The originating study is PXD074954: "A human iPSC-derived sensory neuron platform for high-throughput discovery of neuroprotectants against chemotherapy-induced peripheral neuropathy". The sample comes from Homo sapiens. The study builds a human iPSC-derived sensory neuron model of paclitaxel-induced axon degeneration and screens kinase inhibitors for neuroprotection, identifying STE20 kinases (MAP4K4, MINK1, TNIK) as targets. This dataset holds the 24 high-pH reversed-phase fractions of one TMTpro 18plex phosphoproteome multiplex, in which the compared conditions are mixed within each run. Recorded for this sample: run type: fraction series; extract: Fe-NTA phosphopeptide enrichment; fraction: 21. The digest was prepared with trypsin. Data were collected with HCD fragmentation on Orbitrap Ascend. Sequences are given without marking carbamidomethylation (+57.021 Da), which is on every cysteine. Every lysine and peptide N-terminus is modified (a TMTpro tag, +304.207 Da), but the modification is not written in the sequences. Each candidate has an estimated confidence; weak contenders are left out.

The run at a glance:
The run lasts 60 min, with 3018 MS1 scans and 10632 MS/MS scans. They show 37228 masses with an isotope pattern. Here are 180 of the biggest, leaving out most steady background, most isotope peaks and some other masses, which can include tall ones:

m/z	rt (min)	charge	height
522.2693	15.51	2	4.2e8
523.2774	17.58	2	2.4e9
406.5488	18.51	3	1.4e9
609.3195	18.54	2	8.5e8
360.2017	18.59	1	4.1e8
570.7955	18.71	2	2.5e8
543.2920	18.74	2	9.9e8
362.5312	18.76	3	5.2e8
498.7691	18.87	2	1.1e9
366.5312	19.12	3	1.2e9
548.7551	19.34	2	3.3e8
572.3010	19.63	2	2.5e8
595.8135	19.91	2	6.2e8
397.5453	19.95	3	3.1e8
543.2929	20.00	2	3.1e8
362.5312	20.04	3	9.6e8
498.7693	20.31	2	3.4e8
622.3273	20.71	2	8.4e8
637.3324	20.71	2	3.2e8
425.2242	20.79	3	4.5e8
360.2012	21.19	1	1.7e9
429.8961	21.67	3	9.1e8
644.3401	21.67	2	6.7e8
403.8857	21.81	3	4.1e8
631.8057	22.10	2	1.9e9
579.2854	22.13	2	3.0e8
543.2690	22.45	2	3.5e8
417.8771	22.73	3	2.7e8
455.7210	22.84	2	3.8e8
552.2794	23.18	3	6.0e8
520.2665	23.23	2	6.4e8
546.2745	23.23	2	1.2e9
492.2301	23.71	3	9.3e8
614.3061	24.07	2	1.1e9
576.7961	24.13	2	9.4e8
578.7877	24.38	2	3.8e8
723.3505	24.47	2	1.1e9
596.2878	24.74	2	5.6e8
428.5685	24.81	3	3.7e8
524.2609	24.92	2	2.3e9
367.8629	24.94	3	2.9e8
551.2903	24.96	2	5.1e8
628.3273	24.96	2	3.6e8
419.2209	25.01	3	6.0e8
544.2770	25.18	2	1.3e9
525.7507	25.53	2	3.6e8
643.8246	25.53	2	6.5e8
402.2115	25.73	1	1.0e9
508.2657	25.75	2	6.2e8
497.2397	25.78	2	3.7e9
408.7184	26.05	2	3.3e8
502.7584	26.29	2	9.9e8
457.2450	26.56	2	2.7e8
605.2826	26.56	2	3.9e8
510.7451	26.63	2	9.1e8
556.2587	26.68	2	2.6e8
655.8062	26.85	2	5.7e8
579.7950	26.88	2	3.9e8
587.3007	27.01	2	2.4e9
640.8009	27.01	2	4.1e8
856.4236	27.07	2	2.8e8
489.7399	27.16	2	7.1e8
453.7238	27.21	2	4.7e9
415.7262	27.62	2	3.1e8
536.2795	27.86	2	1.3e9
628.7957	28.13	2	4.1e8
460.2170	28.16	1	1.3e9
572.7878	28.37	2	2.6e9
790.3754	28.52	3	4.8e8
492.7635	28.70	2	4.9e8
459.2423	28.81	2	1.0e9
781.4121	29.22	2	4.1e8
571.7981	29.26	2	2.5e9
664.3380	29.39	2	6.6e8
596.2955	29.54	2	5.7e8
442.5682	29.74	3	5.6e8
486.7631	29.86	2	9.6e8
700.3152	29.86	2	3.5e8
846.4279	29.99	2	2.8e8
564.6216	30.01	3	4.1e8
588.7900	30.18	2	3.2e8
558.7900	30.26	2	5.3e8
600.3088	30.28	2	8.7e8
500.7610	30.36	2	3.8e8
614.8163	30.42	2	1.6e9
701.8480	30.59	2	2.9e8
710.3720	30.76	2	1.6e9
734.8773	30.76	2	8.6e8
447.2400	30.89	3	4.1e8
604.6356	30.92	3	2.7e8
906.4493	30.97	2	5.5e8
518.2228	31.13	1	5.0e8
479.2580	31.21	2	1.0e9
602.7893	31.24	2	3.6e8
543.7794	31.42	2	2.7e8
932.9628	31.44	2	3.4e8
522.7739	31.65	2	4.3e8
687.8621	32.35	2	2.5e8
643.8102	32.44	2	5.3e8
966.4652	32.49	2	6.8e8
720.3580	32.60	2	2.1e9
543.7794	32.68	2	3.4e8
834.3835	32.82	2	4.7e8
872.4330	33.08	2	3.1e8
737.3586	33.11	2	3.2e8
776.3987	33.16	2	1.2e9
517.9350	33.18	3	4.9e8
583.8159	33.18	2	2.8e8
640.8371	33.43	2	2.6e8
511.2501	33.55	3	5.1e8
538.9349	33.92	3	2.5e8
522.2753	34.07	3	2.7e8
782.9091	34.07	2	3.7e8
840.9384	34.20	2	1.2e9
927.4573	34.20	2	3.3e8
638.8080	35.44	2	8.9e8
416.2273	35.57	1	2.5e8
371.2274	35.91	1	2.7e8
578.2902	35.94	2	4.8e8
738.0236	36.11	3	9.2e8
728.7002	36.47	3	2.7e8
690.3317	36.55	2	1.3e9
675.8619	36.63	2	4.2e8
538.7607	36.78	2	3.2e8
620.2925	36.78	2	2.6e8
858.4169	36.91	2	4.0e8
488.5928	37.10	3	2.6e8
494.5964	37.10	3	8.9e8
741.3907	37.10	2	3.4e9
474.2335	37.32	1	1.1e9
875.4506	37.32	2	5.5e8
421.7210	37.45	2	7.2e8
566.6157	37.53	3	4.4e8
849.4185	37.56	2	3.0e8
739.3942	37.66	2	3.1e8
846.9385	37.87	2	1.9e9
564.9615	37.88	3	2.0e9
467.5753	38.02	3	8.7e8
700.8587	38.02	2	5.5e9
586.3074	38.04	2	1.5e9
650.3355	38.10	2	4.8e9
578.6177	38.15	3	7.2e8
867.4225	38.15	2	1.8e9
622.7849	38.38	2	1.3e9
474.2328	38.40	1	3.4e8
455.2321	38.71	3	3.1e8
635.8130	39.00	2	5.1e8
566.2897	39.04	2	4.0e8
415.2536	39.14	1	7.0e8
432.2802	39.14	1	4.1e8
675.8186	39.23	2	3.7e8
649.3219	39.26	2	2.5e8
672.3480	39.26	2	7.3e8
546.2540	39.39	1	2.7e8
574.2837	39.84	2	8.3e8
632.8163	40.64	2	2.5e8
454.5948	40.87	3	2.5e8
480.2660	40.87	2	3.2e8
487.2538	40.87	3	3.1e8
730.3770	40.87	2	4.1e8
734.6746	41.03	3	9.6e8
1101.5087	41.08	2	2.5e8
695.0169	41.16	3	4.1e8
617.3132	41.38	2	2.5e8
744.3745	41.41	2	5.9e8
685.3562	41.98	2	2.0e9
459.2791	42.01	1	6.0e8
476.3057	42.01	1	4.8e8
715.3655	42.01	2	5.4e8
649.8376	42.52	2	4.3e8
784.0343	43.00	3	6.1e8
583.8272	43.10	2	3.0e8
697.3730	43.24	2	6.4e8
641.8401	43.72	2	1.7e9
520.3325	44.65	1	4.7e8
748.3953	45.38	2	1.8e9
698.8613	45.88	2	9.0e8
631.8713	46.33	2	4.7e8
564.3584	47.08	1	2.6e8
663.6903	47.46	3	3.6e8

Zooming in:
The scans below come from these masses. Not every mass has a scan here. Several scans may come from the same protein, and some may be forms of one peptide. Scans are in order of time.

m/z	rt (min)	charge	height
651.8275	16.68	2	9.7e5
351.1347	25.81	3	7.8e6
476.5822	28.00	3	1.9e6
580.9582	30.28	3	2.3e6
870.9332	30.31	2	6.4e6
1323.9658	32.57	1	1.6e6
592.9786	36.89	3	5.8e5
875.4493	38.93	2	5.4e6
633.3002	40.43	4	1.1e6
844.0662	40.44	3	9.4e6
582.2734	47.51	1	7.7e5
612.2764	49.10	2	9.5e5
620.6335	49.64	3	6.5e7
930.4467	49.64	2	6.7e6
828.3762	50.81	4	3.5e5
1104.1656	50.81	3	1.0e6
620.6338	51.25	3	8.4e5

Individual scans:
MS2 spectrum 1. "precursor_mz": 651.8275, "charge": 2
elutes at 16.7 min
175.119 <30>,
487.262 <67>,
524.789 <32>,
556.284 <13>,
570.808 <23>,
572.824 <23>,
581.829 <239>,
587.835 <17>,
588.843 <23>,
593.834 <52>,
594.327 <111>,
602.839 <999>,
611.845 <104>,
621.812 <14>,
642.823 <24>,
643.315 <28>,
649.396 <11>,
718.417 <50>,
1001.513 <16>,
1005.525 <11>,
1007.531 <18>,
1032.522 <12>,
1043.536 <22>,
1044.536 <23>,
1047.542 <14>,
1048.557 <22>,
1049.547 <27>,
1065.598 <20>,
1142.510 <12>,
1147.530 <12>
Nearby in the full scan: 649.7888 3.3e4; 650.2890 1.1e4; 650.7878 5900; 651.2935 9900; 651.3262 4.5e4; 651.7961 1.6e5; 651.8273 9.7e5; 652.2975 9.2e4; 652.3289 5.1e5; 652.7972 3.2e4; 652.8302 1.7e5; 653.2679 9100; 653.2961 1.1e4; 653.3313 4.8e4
Proposed peptide: STRS(+79.97)PSQR
Certainty: fairly confident, 90%
Also possible: none
Marked peaks: 175.119 [y1]; 487.262 [y4]; 556.284 [y5-H3PO4]; 602.839 [p-H3PO4++]; 642.823 [p-H2O++]; 643.315 [p-NH3++]; 649.396 [b3]; 718.417 [b4-H3PO4]

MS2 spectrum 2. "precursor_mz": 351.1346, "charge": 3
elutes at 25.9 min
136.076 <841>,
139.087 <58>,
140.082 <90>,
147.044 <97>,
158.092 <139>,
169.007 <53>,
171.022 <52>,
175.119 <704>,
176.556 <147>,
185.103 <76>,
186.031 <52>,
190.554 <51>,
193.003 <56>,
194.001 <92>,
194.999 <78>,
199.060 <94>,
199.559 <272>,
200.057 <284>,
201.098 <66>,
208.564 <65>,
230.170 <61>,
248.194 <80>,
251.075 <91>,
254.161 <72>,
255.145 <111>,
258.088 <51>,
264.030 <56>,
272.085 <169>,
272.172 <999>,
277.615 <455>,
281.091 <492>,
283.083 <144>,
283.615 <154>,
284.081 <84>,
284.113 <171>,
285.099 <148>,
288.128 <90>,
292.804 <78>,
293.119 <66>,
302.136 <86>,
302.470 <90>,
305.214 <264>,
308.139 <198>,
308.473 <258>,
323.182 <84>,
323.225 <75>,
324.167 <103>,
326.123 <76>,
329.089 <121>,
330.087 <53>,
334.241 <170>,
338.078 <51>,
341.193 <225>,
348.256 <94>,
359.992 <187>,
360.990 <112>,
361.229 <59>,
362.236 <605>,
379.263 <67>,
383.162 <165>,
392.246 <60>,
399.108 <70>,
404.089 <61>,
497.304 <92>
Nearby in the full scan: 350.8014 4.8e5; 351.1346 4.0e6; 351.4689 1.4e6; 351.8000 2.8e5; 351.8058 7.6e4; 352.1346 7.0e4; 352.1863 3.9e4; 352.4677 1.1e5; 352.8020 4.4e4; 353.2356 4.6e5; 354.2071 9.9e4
Proposed peptide: no peptide assigned

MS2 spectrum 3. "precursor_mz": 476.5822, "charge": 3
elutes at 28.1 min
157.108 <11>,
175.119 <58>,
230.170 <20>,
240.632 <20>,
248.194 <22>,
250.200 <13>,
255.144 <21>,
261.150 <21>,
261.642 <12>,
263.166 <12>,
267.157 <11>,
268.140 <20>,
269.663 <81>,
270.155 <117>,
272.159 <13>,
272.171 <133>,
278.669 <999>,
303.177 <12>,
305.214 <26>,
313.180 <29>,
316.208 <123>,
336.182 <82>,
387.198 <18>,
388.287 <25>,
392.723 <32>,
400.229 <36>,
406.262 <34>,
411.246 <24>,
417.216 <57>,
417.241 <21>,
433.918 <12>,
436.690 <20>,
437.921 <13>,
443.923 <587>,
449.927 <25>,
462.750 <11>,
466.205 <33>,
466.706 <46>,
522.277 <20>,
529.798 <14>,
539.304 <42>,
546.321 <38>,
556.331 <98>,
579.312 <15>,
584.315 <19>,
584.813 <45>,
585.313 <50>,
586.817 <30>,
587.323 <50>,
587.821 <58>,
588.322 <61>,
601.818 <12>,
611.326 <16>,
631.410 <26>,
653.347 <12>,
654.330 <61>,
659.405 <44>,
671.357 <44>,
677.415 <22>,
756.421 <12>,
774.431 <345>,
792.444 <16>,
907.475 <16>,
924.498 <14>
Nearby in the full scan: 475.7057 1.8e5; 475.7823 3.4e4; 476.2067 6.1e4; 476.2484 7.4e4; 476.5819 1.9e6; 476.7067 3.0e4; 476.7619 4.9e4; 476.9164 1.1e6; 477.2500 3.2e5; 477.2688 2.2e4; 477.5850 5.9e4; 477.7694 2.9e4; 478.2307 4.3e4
Proposed peptide: ALESS(+79.97)QRPR
Certainty: leaning, 75%
Also possible: none
Marked peaks: 157.108 [y1-H2O]; 175.119 [y1]; 255.144 [y2-NH3]; 270.155 [y4-NH3++]; 272.171 [y2]; 278.669 [y4++]; 305.214 [tag ion]; 313.180 [y5-H3PO4++]; 411.246 [y3-NH3]; 443.923 [p-H3PO4+++]; 529.798 [b7-H3PO4++]; 539.304 [y4-NH3]; 556.331 [y4]; 774.431 [b5-H3PO4]

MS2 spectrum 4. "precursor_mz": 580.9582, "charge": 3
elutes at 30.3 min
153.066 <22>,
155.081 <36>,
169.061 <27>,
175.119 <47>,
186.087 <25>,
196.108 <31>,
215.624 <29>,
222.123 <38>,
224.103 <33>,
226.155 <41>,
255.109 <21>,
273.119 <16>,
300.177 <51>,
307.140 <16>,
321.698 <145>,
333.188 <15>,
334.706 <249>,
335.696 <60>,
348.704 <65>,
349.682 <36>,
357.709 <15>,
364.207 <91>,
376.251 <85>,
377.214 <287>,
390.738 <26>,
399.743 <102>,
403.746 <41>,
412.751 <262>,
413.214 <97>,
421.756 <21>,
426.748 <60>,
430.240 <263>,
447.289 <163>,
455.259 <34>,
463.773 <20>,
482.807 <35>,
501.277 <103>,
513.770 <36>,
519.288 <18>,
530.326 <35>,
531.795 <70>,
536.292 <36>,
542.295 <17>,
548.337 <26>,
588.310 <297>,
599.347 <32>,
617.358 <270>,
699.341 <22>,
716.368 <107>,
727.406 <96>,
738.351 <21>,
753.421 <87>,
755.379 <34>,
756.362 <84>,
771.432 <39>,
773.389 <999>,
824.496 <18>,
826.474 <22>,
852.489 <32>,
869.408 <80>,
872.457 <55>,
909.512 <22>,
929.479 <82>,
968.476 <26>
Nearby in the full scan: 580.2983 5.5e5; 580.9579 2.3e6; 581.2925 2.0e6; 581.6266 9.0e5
Proposed peptide: AATS(+79.97)PGVGQSAPGTR
Certainty: confident, 98%
Also possible: none
Marked peaks: 155.081 [internal PG]; 175.119 [y1]; 186.087 [internal GQ]; 215.624 [y4++]; 255.109 [internal GQS-H2O]; 273.119 [internal GQS]; 333.188 [y3]; 349.682 [y7-H2O++]; 376.251 [b1]; 413.214 [y4-NH3]; 430.240 [y4]; 447.289 [b2]; 501.277 [y5]; 513.770 [y11++]; 530.326 [b3-H2O]; 548.337 [b3]; 588.310 [y6]; 617.358 [b4-H3PO4]; 699.341 [y7-NH3]; 716.368 [y7]; 755.379 [y8-H2O]; 756.362 [y8-NH3]; 771.432 [b6-H3PO4]; 773.389 [y8]; 869.408 [b6]; 872.457 [y9]; 929.479 [y10]; 968.476 [b7]

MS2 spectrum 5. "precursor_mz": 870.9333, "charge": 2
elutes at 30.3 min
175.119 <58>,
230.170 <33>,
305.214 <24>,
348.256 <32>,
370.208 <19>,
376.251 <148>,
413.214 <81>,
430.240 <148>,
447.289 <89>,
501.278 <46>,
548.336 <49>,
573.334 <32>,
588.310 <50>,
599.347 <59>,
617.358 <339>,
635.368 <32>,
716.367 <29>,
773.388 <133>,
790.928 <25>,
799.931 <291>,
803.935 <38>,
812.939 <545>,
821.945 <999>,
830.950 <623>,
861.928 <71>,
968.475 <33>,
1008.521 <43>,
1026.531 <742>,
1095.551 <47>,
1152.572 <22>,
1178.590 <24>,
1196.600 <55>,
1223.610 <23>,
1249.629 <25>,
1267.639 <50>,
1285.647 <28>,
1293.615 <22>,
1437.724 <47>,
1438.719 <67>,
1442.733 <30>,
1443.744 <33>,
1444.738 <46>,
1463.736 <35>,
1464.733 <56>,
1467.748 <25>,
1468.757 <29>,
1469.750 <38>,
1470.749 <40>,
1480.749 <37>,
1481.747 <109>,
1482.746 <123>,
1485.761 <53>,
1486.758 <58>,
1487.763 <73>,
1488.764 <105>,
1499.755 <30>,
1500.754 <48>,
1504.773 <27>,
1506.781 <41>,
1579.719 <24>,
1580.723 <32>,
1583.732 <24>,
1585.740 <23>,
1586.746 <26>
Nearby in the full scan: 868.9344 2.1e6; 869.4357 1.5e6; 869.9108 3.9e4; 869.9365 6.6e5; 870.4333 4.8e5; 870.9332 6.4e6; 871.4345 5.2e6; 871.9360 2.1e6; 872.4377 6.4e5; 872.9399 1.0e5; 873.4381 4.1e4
The same neutral mass as scan 4, in a different charge state and at about the same time. Shared peaks include scan 4's b3, b7, y1, y4, y5, y6, y7 and y8.
Proposed peptide: AATS(+79.97)PGVGQSAPGTR
Certainty: confident, 99%
Also possible: none
Marked peaks: 175.119 [y1]; 305.214 [tag ion]; 348.256 [a1]; 376.251 [b1]; 413.214 [y4-NH3]; 430.240 [y4]; 447.289 [b2]; 501.278 [y5]; 548.336 [b3]; 588.310 [y6]; 617.358 [b4-H3PO4]; 716.367 [y7]; 773.388 [y8]; 821.945 [p-H3PO4++]; 861.928 [p-H2O++]; 968.475 [b7]; 1008.521 [y11-H2O]; 1026.531 [y11]; 1095.551 [y12-H3PO4]; 1196.600 [y13-H3PO4]; 1267.639 [y14-H3PO4]; 1293.615 [b11-H2O]; 1468.757 [b14-H3PO4]; 1469.750 [b14-H3PO4 isotope]; 1470.749 [b14-H3PO4 2nd isotope]

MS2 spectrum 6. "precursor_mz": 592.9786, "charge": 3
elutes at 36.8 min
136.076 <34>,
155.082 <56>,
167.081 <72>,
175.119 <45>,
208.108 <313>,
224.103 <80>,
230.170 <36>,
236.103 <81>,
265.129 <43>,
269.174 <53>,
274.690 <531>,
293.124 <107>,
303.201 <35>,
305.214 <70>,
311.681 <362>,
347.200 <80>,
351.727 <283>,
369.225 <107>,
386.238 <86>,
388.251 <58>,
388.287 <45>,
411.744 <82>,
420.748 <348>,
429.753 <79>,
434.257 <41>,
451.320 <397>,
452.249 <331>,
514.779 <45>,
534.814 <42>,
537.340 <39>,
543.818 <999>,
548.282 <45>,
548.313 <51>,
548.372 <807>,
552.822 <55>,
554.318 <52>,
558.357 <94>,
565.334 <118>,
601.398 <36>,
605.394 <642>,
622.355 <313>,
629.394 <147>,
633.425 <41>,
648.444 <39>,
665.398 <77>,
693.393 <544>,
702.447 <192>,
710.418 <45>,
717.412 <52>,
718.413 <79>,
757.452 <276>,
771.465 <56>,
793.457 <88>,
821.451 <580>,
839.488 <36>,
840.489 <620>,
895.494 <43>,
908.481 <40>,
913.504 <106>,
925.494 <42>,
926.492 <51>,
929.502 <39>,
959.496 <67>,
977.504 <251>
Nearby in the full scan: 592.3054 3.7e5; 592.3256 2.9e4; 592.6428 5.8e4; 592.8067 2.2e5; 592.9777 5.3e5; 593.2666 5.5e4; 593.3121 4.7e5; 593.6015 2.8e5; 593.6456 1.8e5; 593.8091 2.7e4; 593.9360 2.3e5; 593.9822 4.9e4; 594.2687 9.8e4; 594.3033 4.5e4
Proposed peptide: M(+15.99)IGAQSS(+79.97)PGPK
Certainty: confident, 99%
Also possible: none
Marked peaks: 155.082 [internal PG]; 274.690 [y2++]; 303.201 [y3++]; 305.214 [tag ion]; 351.727 [y4++]; 386.238 [y5-H3PO4++]; 429.753 [y6-H3PO4++]; 451.320 [y1]; 452.249 [b1]; 537.340 [a2]; 548.372 [y2]; 558.357 [b3-CH4SO]; 565.334 [b2]; 605.394 [y3]; 622.355 [b3]; 629.394 [b4-CH4SO]; 665.398 [a4]; 693.393 [b4]; 702.447 [y4]; 757.452 [b5-CH4SO]; 771.465 [y5-H3PO4]; 793.457 [a5]; 821.451 [b5]; 908.481 [b6]; 977.504 [b7-H3PO4]

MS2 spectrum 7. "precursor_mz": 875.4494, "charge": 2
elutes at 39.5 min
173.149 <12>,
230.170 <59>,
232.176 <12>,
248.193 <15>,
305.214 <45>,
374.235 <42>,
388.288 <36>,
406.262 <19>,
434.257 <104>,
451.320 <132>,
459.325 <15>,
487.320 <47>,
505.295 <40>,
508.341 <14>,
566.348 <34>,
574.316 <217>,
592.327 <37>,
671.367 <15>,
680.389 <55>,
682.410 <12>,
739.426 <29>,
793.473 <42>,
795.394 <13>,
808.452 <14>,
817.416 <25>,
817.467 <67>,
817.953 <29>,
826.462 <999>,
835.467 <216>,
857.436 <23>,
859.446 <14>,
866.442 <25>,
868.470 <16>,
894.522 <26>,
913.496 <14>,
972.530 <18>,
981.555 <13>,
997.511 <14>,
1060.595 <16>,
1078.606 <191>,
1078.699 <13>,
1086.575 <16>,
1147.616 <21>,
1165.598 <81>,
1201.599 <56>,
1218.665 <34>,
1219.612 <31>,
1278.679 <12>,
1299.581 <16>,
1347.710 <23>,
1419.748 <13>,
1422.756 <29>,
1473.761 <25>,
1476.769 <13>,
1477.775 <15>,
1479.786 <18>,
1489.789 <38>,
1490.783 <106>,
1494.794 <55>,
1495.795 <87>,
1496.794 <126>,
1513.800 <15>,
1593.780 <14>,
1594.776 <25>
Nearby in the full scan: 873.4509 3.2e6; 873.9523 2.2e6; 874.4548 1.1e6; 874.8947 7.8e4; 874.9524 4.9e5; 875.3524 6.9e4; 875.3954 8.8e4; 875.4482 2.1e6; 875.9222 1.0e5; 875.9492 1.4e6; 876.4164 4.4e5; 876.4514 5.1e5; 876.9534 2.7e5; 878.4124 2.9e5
Proposed peptide: S(+79.97)LPAEEGSSGK
Certainty: confident, 99%
Also possible: none
Marked peaks: 305.214 [tag ion]; 451.320 [y1]; 487.320 [b2-H3PO4]; 508.341 [y2]; 682.410 [y4]; 739.426 [y5]; 826.462 [p-H3PO4++]; 866.442 [p-H2O++]; 868.470 [y6]; 913.496 [b6-H3PO4]; 997.511 [y7]; 1165.598 [y9]; 1201.599 [b10-H3PO4]; 1278.679 [y10]; 1299.581 [b10]
Another precursor seems to contribute: EAS(+79.97)PSTLNDK, 2+, precursor 875.45. Ions: 505.295 [b2]; 566.348 [y2]; 680.389 [y3]; 793.473 [y4]; 894.522 [y5]; 981.555 [y6]; 1078.606 [y7]

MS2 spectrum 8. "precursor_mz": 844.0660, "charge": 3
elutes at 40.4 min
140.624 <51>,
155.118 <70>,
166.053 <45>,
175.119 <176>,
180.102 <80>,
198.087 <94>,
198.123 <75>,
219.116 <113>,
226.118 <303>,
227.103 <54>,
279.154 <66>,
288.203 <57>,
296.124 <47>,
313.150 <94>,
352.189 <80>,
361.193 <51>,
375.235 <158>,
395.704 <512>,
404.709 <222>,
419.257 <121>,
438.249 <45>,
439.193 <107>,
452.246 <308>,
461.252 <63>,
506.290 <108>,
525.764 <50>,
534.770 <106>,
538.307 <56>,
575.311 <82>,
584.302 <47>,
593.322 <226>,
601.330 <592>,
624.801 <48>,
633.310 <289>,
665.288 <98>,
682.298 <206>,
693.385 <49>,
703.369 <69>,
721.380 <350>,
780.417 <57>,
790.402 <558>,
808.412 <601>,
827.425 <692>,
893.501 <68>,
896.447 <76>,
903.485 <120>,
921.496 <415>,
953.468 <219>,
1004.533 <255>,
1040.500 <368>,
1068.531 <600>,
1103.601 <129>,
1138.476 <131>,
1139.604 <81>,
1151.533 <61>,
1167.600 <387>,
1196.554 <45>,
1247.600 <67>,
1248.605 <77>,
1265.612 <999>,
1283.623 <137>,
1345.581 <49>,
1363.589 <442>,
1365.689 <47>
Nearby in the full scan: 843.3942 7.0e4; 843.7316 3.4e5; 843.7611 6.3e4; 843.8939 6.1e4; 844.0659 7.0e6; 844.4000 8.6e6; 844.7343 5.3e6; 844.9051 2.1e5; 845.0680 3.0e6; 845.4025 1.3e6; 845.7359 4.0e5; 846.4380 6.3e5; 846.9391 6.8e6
Proposed peptide: NSSQSLM(+15.99)VPQSGS(+79.97)PEPESIR
Certainty: confident, 99%
Also possible: none
Marked peaks: 175.119 [y1]; 198.123 [internal PQ-CO]; 226.118 [internal PQ]; 227.103 [internal PE]; 288.203 [y2]; 313.150 [internal PQS]; 375.235 [y3]; 419.257 [b1]; 506.290 [b2]; 575.311 [b3-H2O]; 584.302 [y5-NH3]; 593.322 [b3]; 601.330 [y5]; 633.310 [y12-H3PO4++]; 682.298 [y12++]; 693.385 [a4]; 703.369 [b4-H2O]; 721.380 [b4]; 780.417 [a5]; 790.402 [b5-H2O]; 808.412 [b5]; 827.425 [y7]; 893.501 [a6]; 896.447 [y8-H3PO4]; 903.485 [b6-H2O]; 921.496 [b6]; 953.468 [y9-H3PO4]; 1004.533 [b7-CH4SO]; 1040.500 [y10-H3PO4]; 1068.531 [b7]; 1103.601 [b8-CH4SO]; 1138.476 [y10]; 1139.604 [a8]; 1167.600 [b8]; 1265.612 [y12-H3PO4]; 1345.581 [y12-H2O]; 1363.589 [y12]

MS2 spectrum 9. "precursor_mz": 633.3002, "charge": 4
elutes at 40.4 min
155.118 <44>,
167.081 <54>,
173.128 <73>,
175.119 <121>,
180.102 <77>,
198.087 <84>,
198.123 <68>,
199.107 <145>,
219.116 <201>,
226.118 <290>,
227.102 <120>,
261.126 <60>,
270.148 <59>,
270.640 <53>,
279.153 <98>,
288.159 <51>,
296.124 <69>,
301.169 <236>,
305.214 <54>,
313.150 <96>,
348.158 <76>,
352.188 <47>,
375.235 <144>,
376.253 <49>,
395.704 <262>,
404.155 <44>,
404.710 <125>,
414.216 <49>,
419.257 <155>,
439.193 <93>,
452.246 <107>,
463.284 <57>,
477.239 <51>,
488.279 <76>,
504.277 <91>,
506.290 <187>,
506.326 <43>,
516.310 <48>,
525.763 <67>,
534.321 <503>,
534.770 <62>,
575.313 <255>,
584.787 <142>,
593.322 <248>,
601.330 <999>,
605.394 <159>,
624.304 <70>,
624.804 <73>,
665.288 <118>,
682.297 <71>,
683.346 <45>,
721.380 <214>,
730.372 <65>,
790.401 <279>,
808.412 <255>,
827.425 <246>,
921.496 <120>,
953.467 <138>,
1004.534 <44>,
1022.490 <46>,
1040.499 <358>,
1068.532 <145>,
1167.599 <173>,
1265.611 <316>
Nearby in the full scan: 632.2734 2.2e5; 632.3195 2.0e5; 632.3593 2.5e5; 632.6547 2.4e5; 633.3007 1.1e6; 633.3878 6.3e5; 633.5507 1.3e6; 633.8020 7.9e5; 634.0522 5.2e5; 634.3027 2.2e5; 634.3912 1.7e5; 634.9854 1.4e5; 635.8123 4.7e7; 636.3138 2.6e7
The same neutral mass as scan 8, at another charge and at about the same time. Recurring here: scan 8's b6, b7, b8, y1, y3, y5, y7 and y12++.
Proposed peptide: NSSQSLM(+15.99)VPQSGS(+79.97)PEPESIR
Certainty: confident, 99%
Also possible: none
Marked peaks: 175.119 [y1]; 198.123 [internal PQ-CO]; 199.107 [internal PE-CO]; 226.118 [internal PQ]; 227.102 [internal PE]; 261.126 [internal LM(+15.99)]; 301.169 [y5++]; 305.214 [tag ion]; 313.150 [internal PQS]; 348.158 [internal SLM(+15.99)]; 375.235 [y3]; 414.216 [y7++]; 419.257 [b1]; 477.239 [y9-H3PO4++]; 488.279 [b2-H2O]; 504.277 [y4]; 506.290 [b2]; 575.313 [b3-H2O]; 584.787 [y11-H3PO4++]; 593.322 [b3]; 601.330 [y5]; 682.297 [y12++]; 721.380 [b4]; 730.372 [y6]; 790.401 [b5-H2O]; 808.412 [b5]; 827.425 [y7]; 921.496 [b6]; 953.467 [y9-H3PO4]; 1004.534 [b7-CH4SO]; 1040.499 [y10-H3PO4]; 1068.532 [b7]; 1167.599 [b8]; 1265.611 [y12-H3PO4]

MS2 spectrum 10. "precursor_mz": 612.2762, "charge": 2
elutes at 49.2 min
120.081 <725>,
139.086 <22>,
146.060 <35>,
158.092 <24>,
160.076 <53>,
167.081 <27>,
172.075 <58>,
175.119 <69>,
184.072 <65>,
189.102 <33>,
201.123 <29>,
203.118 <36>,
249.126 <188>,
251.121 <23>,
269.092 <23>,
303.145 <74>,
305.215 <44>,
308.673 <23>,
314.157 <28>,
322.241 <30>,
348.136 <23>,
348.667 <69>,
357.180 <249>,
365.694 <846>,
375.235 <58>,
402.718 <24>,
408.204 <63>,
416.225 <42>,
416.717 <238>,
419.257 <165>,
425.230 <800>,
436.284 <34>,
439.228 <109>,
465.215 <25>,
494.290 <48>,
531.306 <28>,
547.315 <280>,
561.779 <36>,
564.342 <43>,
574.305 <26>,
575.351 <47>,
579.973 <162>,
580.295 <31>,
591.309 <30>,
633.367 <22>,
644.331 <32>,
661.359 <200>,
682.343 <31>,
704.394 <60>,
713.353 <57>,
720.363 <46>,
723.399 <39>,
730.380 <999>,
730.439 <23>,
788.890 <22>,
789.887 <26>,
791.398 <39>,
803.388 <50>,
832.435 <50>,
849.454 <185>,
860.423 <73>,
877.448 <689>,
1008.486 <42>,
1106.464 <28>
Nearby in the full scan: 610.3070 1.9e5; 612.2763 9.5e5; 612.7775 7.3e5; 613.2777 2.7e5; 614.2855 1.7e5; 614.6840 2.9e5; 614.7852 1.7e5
Proposed peptide: NQNS(+79.97)FMV
Certainty: confident, 99%
Also possible: none
Marked peaks: 120.081 [immonium F]; 249.126 [y2]; 305.215 [tag ion]; 419.257 [b1]; 465.215 [y4-H3PO4]; 547.315 [b2]; 633.367 [a3]; 644.331 [b3-NH3]; 661.359 [b3]; 730.380 [b4-H3PO4]; 877.448 [b5-H3PO4]; 1008.486 [b6-H3PO4]; 1106.464 [b6]

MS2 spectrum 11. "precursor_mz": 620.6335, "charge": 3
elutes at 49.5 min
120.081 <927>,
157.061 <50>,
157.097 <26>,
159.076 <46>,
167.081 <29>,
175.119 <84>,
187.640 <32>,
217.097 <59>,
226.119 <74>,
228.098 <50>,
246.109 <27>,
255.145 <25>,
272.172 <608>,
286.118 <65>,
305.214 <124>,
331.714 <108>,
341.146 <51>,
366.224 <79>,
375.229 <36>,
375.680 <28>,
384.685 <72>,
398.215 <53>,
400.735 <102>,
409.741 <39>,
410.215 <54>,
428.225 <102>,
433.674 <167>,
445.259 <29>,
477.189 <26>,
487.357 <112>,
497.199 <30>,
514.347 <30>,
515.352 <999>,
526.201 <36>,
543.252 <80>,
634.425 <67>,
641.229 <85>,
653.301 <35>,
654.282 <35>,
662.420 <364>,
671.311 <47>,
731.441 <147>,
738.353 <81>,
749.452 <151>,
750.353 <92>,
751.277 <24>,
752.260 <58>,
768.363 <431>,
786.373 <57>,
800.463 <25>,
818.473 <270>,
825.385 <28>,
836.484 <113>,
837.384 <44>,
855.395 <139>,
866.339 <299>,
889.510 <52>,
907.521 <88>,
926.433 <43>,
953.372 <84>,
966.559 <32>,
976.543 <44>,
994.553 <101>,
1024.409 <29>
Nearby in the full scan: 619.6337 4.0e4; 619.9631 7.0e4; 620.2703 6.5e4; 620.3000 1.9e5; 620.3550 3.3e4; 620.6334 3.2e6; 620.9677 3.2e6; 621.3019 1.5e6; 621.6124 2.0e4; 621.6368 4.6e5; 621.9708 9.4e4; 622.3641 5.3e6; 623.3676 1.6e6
Proposed peptide: PLFSSASPQDSS(+79.97)PR
Certainty: fairly confident, 90%
Also possible: PLFSSASPQDS(+79.97)SPR (doubtful, 5%)
The site of the modification is ambiguous.
Marked peaks, taking the likeliest candidate: 120.081 [immonium F]; 159.076 [internal SA]; 175.119 [y1]; 226.119 [internal PQ]; 228.098 [internal SSA-H2O]; 246.109 [internal SSA]; 255.145 [y2-NH3]; 272.172 [y2]; 305.214 [tag ion]; 341.146 [internal PQD]; 384.685 [y7-H3PO4++]; 428.225 [y4-H3PO4]; 433.674 [y7++]; 477.189 [y8++]; 487.357 [a2]; 515.352 [b2]; 526.201 [y4]; 543.252 [y5-H3PO4]; 634.425 [a3]; 641.229 [y5]; 662.420 [b3]; 671.311 [y6-H3PO4]; 731.441 [b4-H2O]; 749.452 [b4]; 751.277 [y6-H2O]; 752.260 [y6-NH3]; 768.363 [y7-H3PO4]; 818.473 [b5-H2O]; 836.484 [b5]; 855.395 [y8-H3PO4]; 866.339 [y7]; 889.510 [b6-H2O]; 907.521 [b6]; 926.433 [y9-H3PO4]; 953.372 [y8]; 966.559 [a7]; 976.543 [b7-H2O]; 994.553 [b7]; 1024.409 [y9]

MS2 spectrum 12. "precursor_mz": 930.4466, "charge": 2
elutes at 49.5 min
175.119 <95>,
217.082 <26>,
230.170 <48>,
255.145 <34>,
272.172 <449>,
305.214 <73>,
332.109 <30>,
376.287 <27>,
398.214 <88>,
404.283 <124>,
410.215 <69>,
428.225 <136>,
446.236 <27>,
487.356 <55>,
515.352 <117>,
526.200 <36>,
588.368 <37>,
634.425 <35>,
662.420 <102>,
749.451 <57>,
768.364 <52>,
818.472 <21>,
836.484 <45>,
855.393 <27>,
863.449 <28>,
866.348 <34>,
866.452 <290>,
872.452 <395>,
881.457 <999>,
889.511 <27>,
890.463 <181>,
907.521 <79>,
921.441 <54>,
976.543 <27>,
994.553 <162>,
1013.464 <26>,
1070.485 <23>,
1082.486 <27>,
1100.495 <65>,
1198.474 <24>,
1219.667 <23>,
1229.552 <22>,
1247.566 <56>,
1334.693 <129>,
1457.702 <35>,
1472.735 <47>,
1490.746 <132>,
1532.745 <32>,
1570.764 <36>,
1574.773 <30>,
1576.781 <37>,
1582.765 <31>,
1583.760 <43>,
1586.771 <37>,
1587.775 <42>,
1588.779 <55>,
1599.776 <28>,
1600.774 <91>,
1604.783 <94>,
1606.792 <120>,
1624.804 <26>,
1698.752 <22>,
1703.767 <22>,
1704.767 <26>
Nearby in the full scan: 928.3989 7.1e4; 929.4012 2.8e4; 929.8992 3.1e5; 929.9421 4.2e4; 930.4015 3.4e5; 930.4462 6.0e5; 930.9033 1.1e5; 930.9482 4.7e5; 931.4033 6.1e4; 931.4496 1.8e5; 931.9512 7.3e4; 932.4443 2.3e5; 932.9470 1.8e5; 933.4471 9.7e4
The same neutral mass as scan 11, in a different charge state and at about the same time. The peaks in common include scan 11's b4, b5, b6, b7, y1, y2, y4 and y7.
Proposed peptide: PLFSSASPQDSS(+79.97)PR
Certainty: fairly confident, 95%
Also possible: none
Marked peaks: 175.119 [y1]; 255.145 [y2-NH3]; 272.172 [y2]; 305.214 [tag ion]; 428.225 [y4-H3PO4]; 487.356 [a2]; 515.352 [b2]; 526.200 [y4]; 634.425 [a3]; 662.420 [b3]; 749.451 [b4]; 768.364 [y7-H3PO4]; 818.472 [b5-H2O]; 836.484 [b5]; 855.393 [y8-H3PO4]; 866.348 [y7]; 881.457 [p-H3PO4++]; 889.511 [b6-H2O]; 907.521 [b6]; 921.441 [p-H2O++]; 976.543 [b7-H2O]; 994.553 [b7]; 1013.464 [y10-H3PO4]; 1100.495 [y11-H3PO4]; 1198.474 [y11]; 1219.667 [b9]; 1247.566 [y12-H3PO4]; 1334.693 [b10]; 1490.746 [b12-H3PO4]

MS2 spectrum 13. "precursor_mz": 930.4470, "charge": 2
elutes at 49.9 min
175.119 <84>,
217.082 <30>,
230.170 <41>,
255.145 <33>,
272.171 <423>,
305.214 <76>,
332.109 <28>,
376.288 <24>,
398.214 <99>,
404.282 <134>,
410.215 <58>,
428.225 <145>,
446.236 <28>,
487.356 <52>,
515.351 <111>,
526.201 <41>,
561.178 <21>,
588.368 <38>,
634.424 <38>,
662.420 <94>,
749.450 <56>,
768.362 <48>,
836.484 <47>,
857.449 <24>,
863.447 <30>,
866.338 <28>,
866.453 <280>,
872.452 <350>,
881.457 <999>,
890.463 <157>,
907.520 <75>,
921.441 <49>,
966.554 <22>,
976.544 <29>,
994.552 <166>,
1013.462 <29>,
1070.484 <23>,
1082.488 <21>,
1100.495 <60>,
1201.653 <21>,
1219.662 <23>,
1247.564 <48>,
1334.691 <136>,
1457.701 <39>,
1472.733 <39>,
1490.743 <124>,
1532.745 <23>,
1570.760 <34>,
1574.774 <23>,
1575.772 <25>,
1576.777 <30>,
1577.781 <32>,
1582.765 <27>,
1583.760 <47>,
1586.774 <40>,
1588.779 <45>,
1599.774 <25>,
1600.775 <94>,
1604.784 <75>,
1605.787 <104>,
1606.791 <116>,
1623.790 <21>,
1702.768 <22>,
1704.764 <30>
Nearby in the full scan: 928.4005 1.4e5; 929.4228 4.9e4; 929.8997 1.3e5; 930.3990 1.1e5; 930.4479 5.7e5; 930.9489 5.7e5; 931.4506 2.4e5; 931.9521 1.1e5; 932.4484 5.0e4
The same neutral mass as scan 11, in a different charge state and at about the same time. Recurring here: scan 11's b4, b5, b6, b7, y1, y2, y4 and y7.
Proposed peptide: PLFSSASPQDSS(+79.97)PR
Certainty: fairly confident, 95%
Also possible: none
Marked peaks: 175.119 [y1]; 255.145 [y2-NH3]; 272.171 [y2]; 305.214 [tag ion]; 428.225 [y4-H3PO4]; 487.356 [a2]; 515.351 [b2]; 526.201 [y4]; 634.424 [a3]; 662.420 [b3]; 749.450 [b4]; 768.362 [y7-H3PO4]; 836.484 [b5]; 866.338 [y7]; 881.457 [p-H3PO4++]; 907.520 [b6]; 921.441 [p-H2O++]; 966.554 [a7]; 976.544 [b7-H2O]; 994.552 [b7]; 1013.462 [y10-H3PO4]; 1100.495 [y11-H3PO4]; 1201.653 [b9-H2O]; 1219.662 [b9]; 1247.564 [y12-H3PO4]; 1334.691 [b10]; 1490.743 [b12-H3PO4]

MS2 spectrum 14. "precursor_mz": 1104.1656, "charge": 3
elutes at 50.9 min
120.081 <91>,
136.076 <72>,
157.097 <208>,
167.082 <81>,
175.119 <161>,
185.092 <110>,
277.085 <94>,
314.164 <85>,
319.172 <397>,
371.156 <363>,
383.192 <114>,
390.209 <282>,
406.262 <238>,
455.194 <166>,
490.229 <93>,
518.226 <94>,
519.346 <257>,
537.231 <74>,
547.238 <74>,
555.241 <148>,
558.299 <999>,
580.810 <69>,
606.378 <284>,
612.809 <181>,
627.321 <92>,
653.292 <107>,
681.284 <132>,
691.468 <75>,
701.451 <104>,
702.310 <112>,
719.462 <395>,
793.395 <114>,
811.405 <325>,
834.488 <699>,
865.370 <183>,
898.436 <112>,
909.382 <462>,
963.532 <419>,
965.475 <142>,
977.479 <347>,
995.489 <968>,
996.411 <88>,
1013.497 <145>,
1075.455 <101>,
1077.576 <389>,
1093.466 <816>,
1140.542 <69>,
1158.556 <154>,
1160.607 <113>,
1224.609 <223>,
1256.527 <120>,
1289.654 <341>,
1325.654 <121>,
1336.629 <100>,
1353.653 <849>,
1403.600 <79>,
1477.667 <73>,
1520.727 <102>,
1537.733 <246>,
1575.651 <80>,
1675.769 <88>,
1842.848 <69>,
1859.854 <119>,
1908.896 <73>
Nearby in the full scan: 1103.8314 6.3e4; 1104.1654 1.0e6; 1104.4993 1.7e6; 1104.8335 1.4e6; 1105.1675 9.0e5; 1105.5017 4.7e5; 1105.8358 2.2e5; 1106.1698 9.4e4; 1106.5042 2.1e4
Proposed peptide: TISIDENM(+15.99)EPSPTGDFYPSPSS(+79.97)PAAGSR
Certainty: confident, 98%
Also possible: none
Marked peaks: 120.081 [immonium F]; 136.076 [immonium Y]; 157.097 [internal PS-CO]; 167.082 [internal PS-H2O]; 175.119 [y1]; 185.092 [internal PS]; 277.085 [internal M(+15.99)E]; 314.164 [y7-H3PO4++]; 319.172 [y3]; 371.156 [internal PTGD]; 383.192 [internal PSPT]; 390.209 [y4]; 406.262 [b1]; 455.194 [y9++]; 518.226 [internal PTGDF]; 519.346 [b2]; 547.238 [y11++]; 555.241 [internal PSPTGD]; 558.299 [y6]; 606.378 [b3]; 627.321 [y7-H3PO4]; 681.284 [internal PTGDFY]; 691.468 [a4]; 701.451 [b4-H2O]; 702.310 [y13++]; 719.462 [b4]; 811.405 [y9-H3PO4]; 834.488 [b5]; 898.436 [y10-H3PO4]; 909.382 [y9]; 963.532 [b6]; 995.489 [y11-H3PO4]; 996.411 [y10]; 1075.455 [y11-H2O]; 1077.576 [b7]; 1093.466 [y11]; 1158.556 [y12-H3PO4]; 1160.607 [b8-CH4SO]; 1224.609 [b8]; 1256.527 [y12]; 1289.654 [b9-CH4SO]; 1325.654 [a9]; 1336.629 [b9-NH3]; 1353.653 [b9]; 1403.600 [y13]; 1477.667 [y15-H3PO4]; 1537.733 [b11]; 1575.651 [y15]; 1675.769 [y17-H3PO4]; 1859.854 [y19-H3PO4]

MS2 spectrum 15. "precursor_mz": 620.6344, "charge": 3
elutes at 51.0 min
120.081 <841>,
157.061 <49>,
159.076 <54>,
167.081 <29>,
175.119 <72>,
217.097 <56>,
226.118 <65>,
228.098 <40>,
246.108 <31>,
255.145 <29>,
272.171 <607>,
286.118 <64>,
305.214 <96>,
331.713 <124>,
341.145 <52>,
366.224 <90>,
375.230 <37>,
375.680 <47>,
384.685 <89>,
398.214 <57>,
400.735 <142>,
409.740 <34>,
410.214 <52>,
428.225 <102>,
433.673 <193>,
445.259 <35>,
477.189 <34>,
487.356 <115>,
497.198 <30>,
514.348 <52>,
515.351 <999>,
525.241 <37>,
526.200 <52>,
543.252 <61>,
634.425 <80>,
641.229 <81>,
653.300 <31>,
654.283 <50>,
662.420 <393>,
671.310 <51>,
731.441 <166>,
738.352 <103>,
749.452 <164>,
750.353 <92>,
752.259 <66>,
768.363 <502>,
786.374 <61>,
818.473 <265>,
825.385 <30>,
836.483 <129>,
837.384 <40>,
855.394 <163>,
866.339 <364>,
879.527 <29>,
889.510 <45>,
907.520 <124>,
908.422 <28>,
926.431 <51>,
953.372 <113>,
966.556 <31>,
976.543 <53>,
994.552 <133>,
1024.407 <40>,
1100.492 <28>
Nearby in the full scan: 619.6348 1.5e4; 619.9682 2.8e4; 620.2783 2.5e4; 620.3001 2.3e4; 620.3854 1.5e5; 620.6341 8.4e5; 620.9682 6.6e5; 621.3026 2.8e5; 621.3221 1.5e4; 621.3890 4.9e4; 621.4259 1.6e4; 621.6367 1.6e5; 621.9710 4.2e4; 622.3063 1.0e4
The same neutral mass as scan 13, in a different charge state. The peaks in common include scan 13's b4, b5, b6, b7, y1, y2, y4 and y7.
Proposed peptide: PLFSSASPQDSS(+79.97)PR
Certainty: fairly confident, 90%
Also possible: PLFSSASPQDS(+79.97)SPR (doubtful, 5%)
The site of the modification is ambiguous.
Marked peaks, taking the likeliest candidate: 120.081 [immonium F]; 159.076 [internal SA]; 175.119 [y1]; 226.118 [internal PQ]; 228.098 [internal SSA-H2O]; 246.108 [internal SSA]; 255.145 [y2-NH3]; 272.171 [y2]; 305.214 [tag ion]; 341.145 [internal PQD]; 384.685 [y7-H3PO4++]; 428.225 [y4-H3PO4]; 433.673 [y7++]; 477.189 [y8++]; 487.356 [a2]; 515.351 [b2]; 526.200 [y4]; 543.252 [y5-H3PO4]; 634.425 [a3]; 641.229 [y5]; 662.420 [b3]; 671.310 [y6-H3PO4]; 731.441 [b4-H2O]; 749.452 [b4]; 752.259 [y6-NH3]; 768.363 [y7-H3PO4]; 818.473 [b5-H2O]; 836.483 [b5]; 855.394 [y8-H3PO4]; 866.339 [y7]; 879.527 [a6]; 889.510 [b6-H2O]; 907.520 [b6]; 926.431 [y9-H3PO4]; 953.372 [y8]; 966.556 [a7]; 976.543 [b7-H2O]; 994.552 [b7]; 1024.407 [y9]; 1100.492 [y11-H3PO4]

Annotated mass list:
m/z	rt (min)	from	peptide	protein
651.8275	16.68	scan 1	STRS(+79.97)PSQR	GPATCH8
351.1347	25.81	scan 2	unlabelled	-
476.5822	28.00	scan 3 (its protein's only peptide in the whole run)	ALESS(+79.97)QRPR (uncertain)	FCMR, if the peptide is right (rests on one peptide)
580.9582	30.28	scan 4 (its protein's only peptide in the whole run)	AATS(+79.97)PGVGQSAPGTR	JADE1 (rests on one peptide)
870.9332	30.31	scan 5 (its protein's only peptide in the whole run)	AATS(+79.97)PGVGQSAPGTR	JADE1 (rests on one peptide)
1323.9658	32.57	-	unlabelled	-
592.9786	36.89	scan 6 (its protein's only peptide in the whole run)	M(+15.99)IGAQSS(+79.97)PGPK	TRIO (rests on one peptide)
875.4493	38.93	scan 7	S(+79.97)LPAEEGSSGK	GPATCH8
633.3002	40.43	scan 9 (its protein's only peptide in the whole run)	NSSQSLM(+15.99)VPQSGS(+79.97)PEPESIR	MPDZ (rests on one peptide)
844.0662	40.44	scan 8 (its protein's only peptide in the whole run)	NSSQSLM(+15.99)VPQSGS(+79.97)PEPESIR	MPDZ (rests on one peptide)
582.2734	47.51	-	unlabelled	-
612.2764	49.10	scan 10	NQNS(+79.97)FMV	WAC
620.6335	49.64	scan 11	PLFSSASPQDSS(+79.97)PR (site uncertain)	NFIB
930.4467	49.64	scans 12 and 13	PLFSSASPQDSS(+79.97)PR	NFIB
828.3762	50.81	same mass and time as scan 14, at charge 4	TISIDENM(+15.99)EPSPTGDFYPSPSS(+79.97)PAAGSR	NFIB
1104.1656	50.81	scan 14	TISIDENM(+15.99)EPSPTGDFYPSPSS(+79.97)PAAGSR	NFIB
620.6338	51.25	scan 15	PLFSSASPQDSS(+79.97)PR (site uncertain)	NFIB

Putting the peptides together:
- Scans 1 and 7: 2 peptides of G patch domain-containing protein 8 (GPATCH8, Q9UKJ3). These scans cover residues 758-768 and 995-1002 of its 1502 residues.
- Scans 11, 12, 13, 14 and 15: 2 peptides of Nuclear factor 1 B-type (NFIB, O00712). These scans cover residues 274-301 and 322-335 of its 420 residues.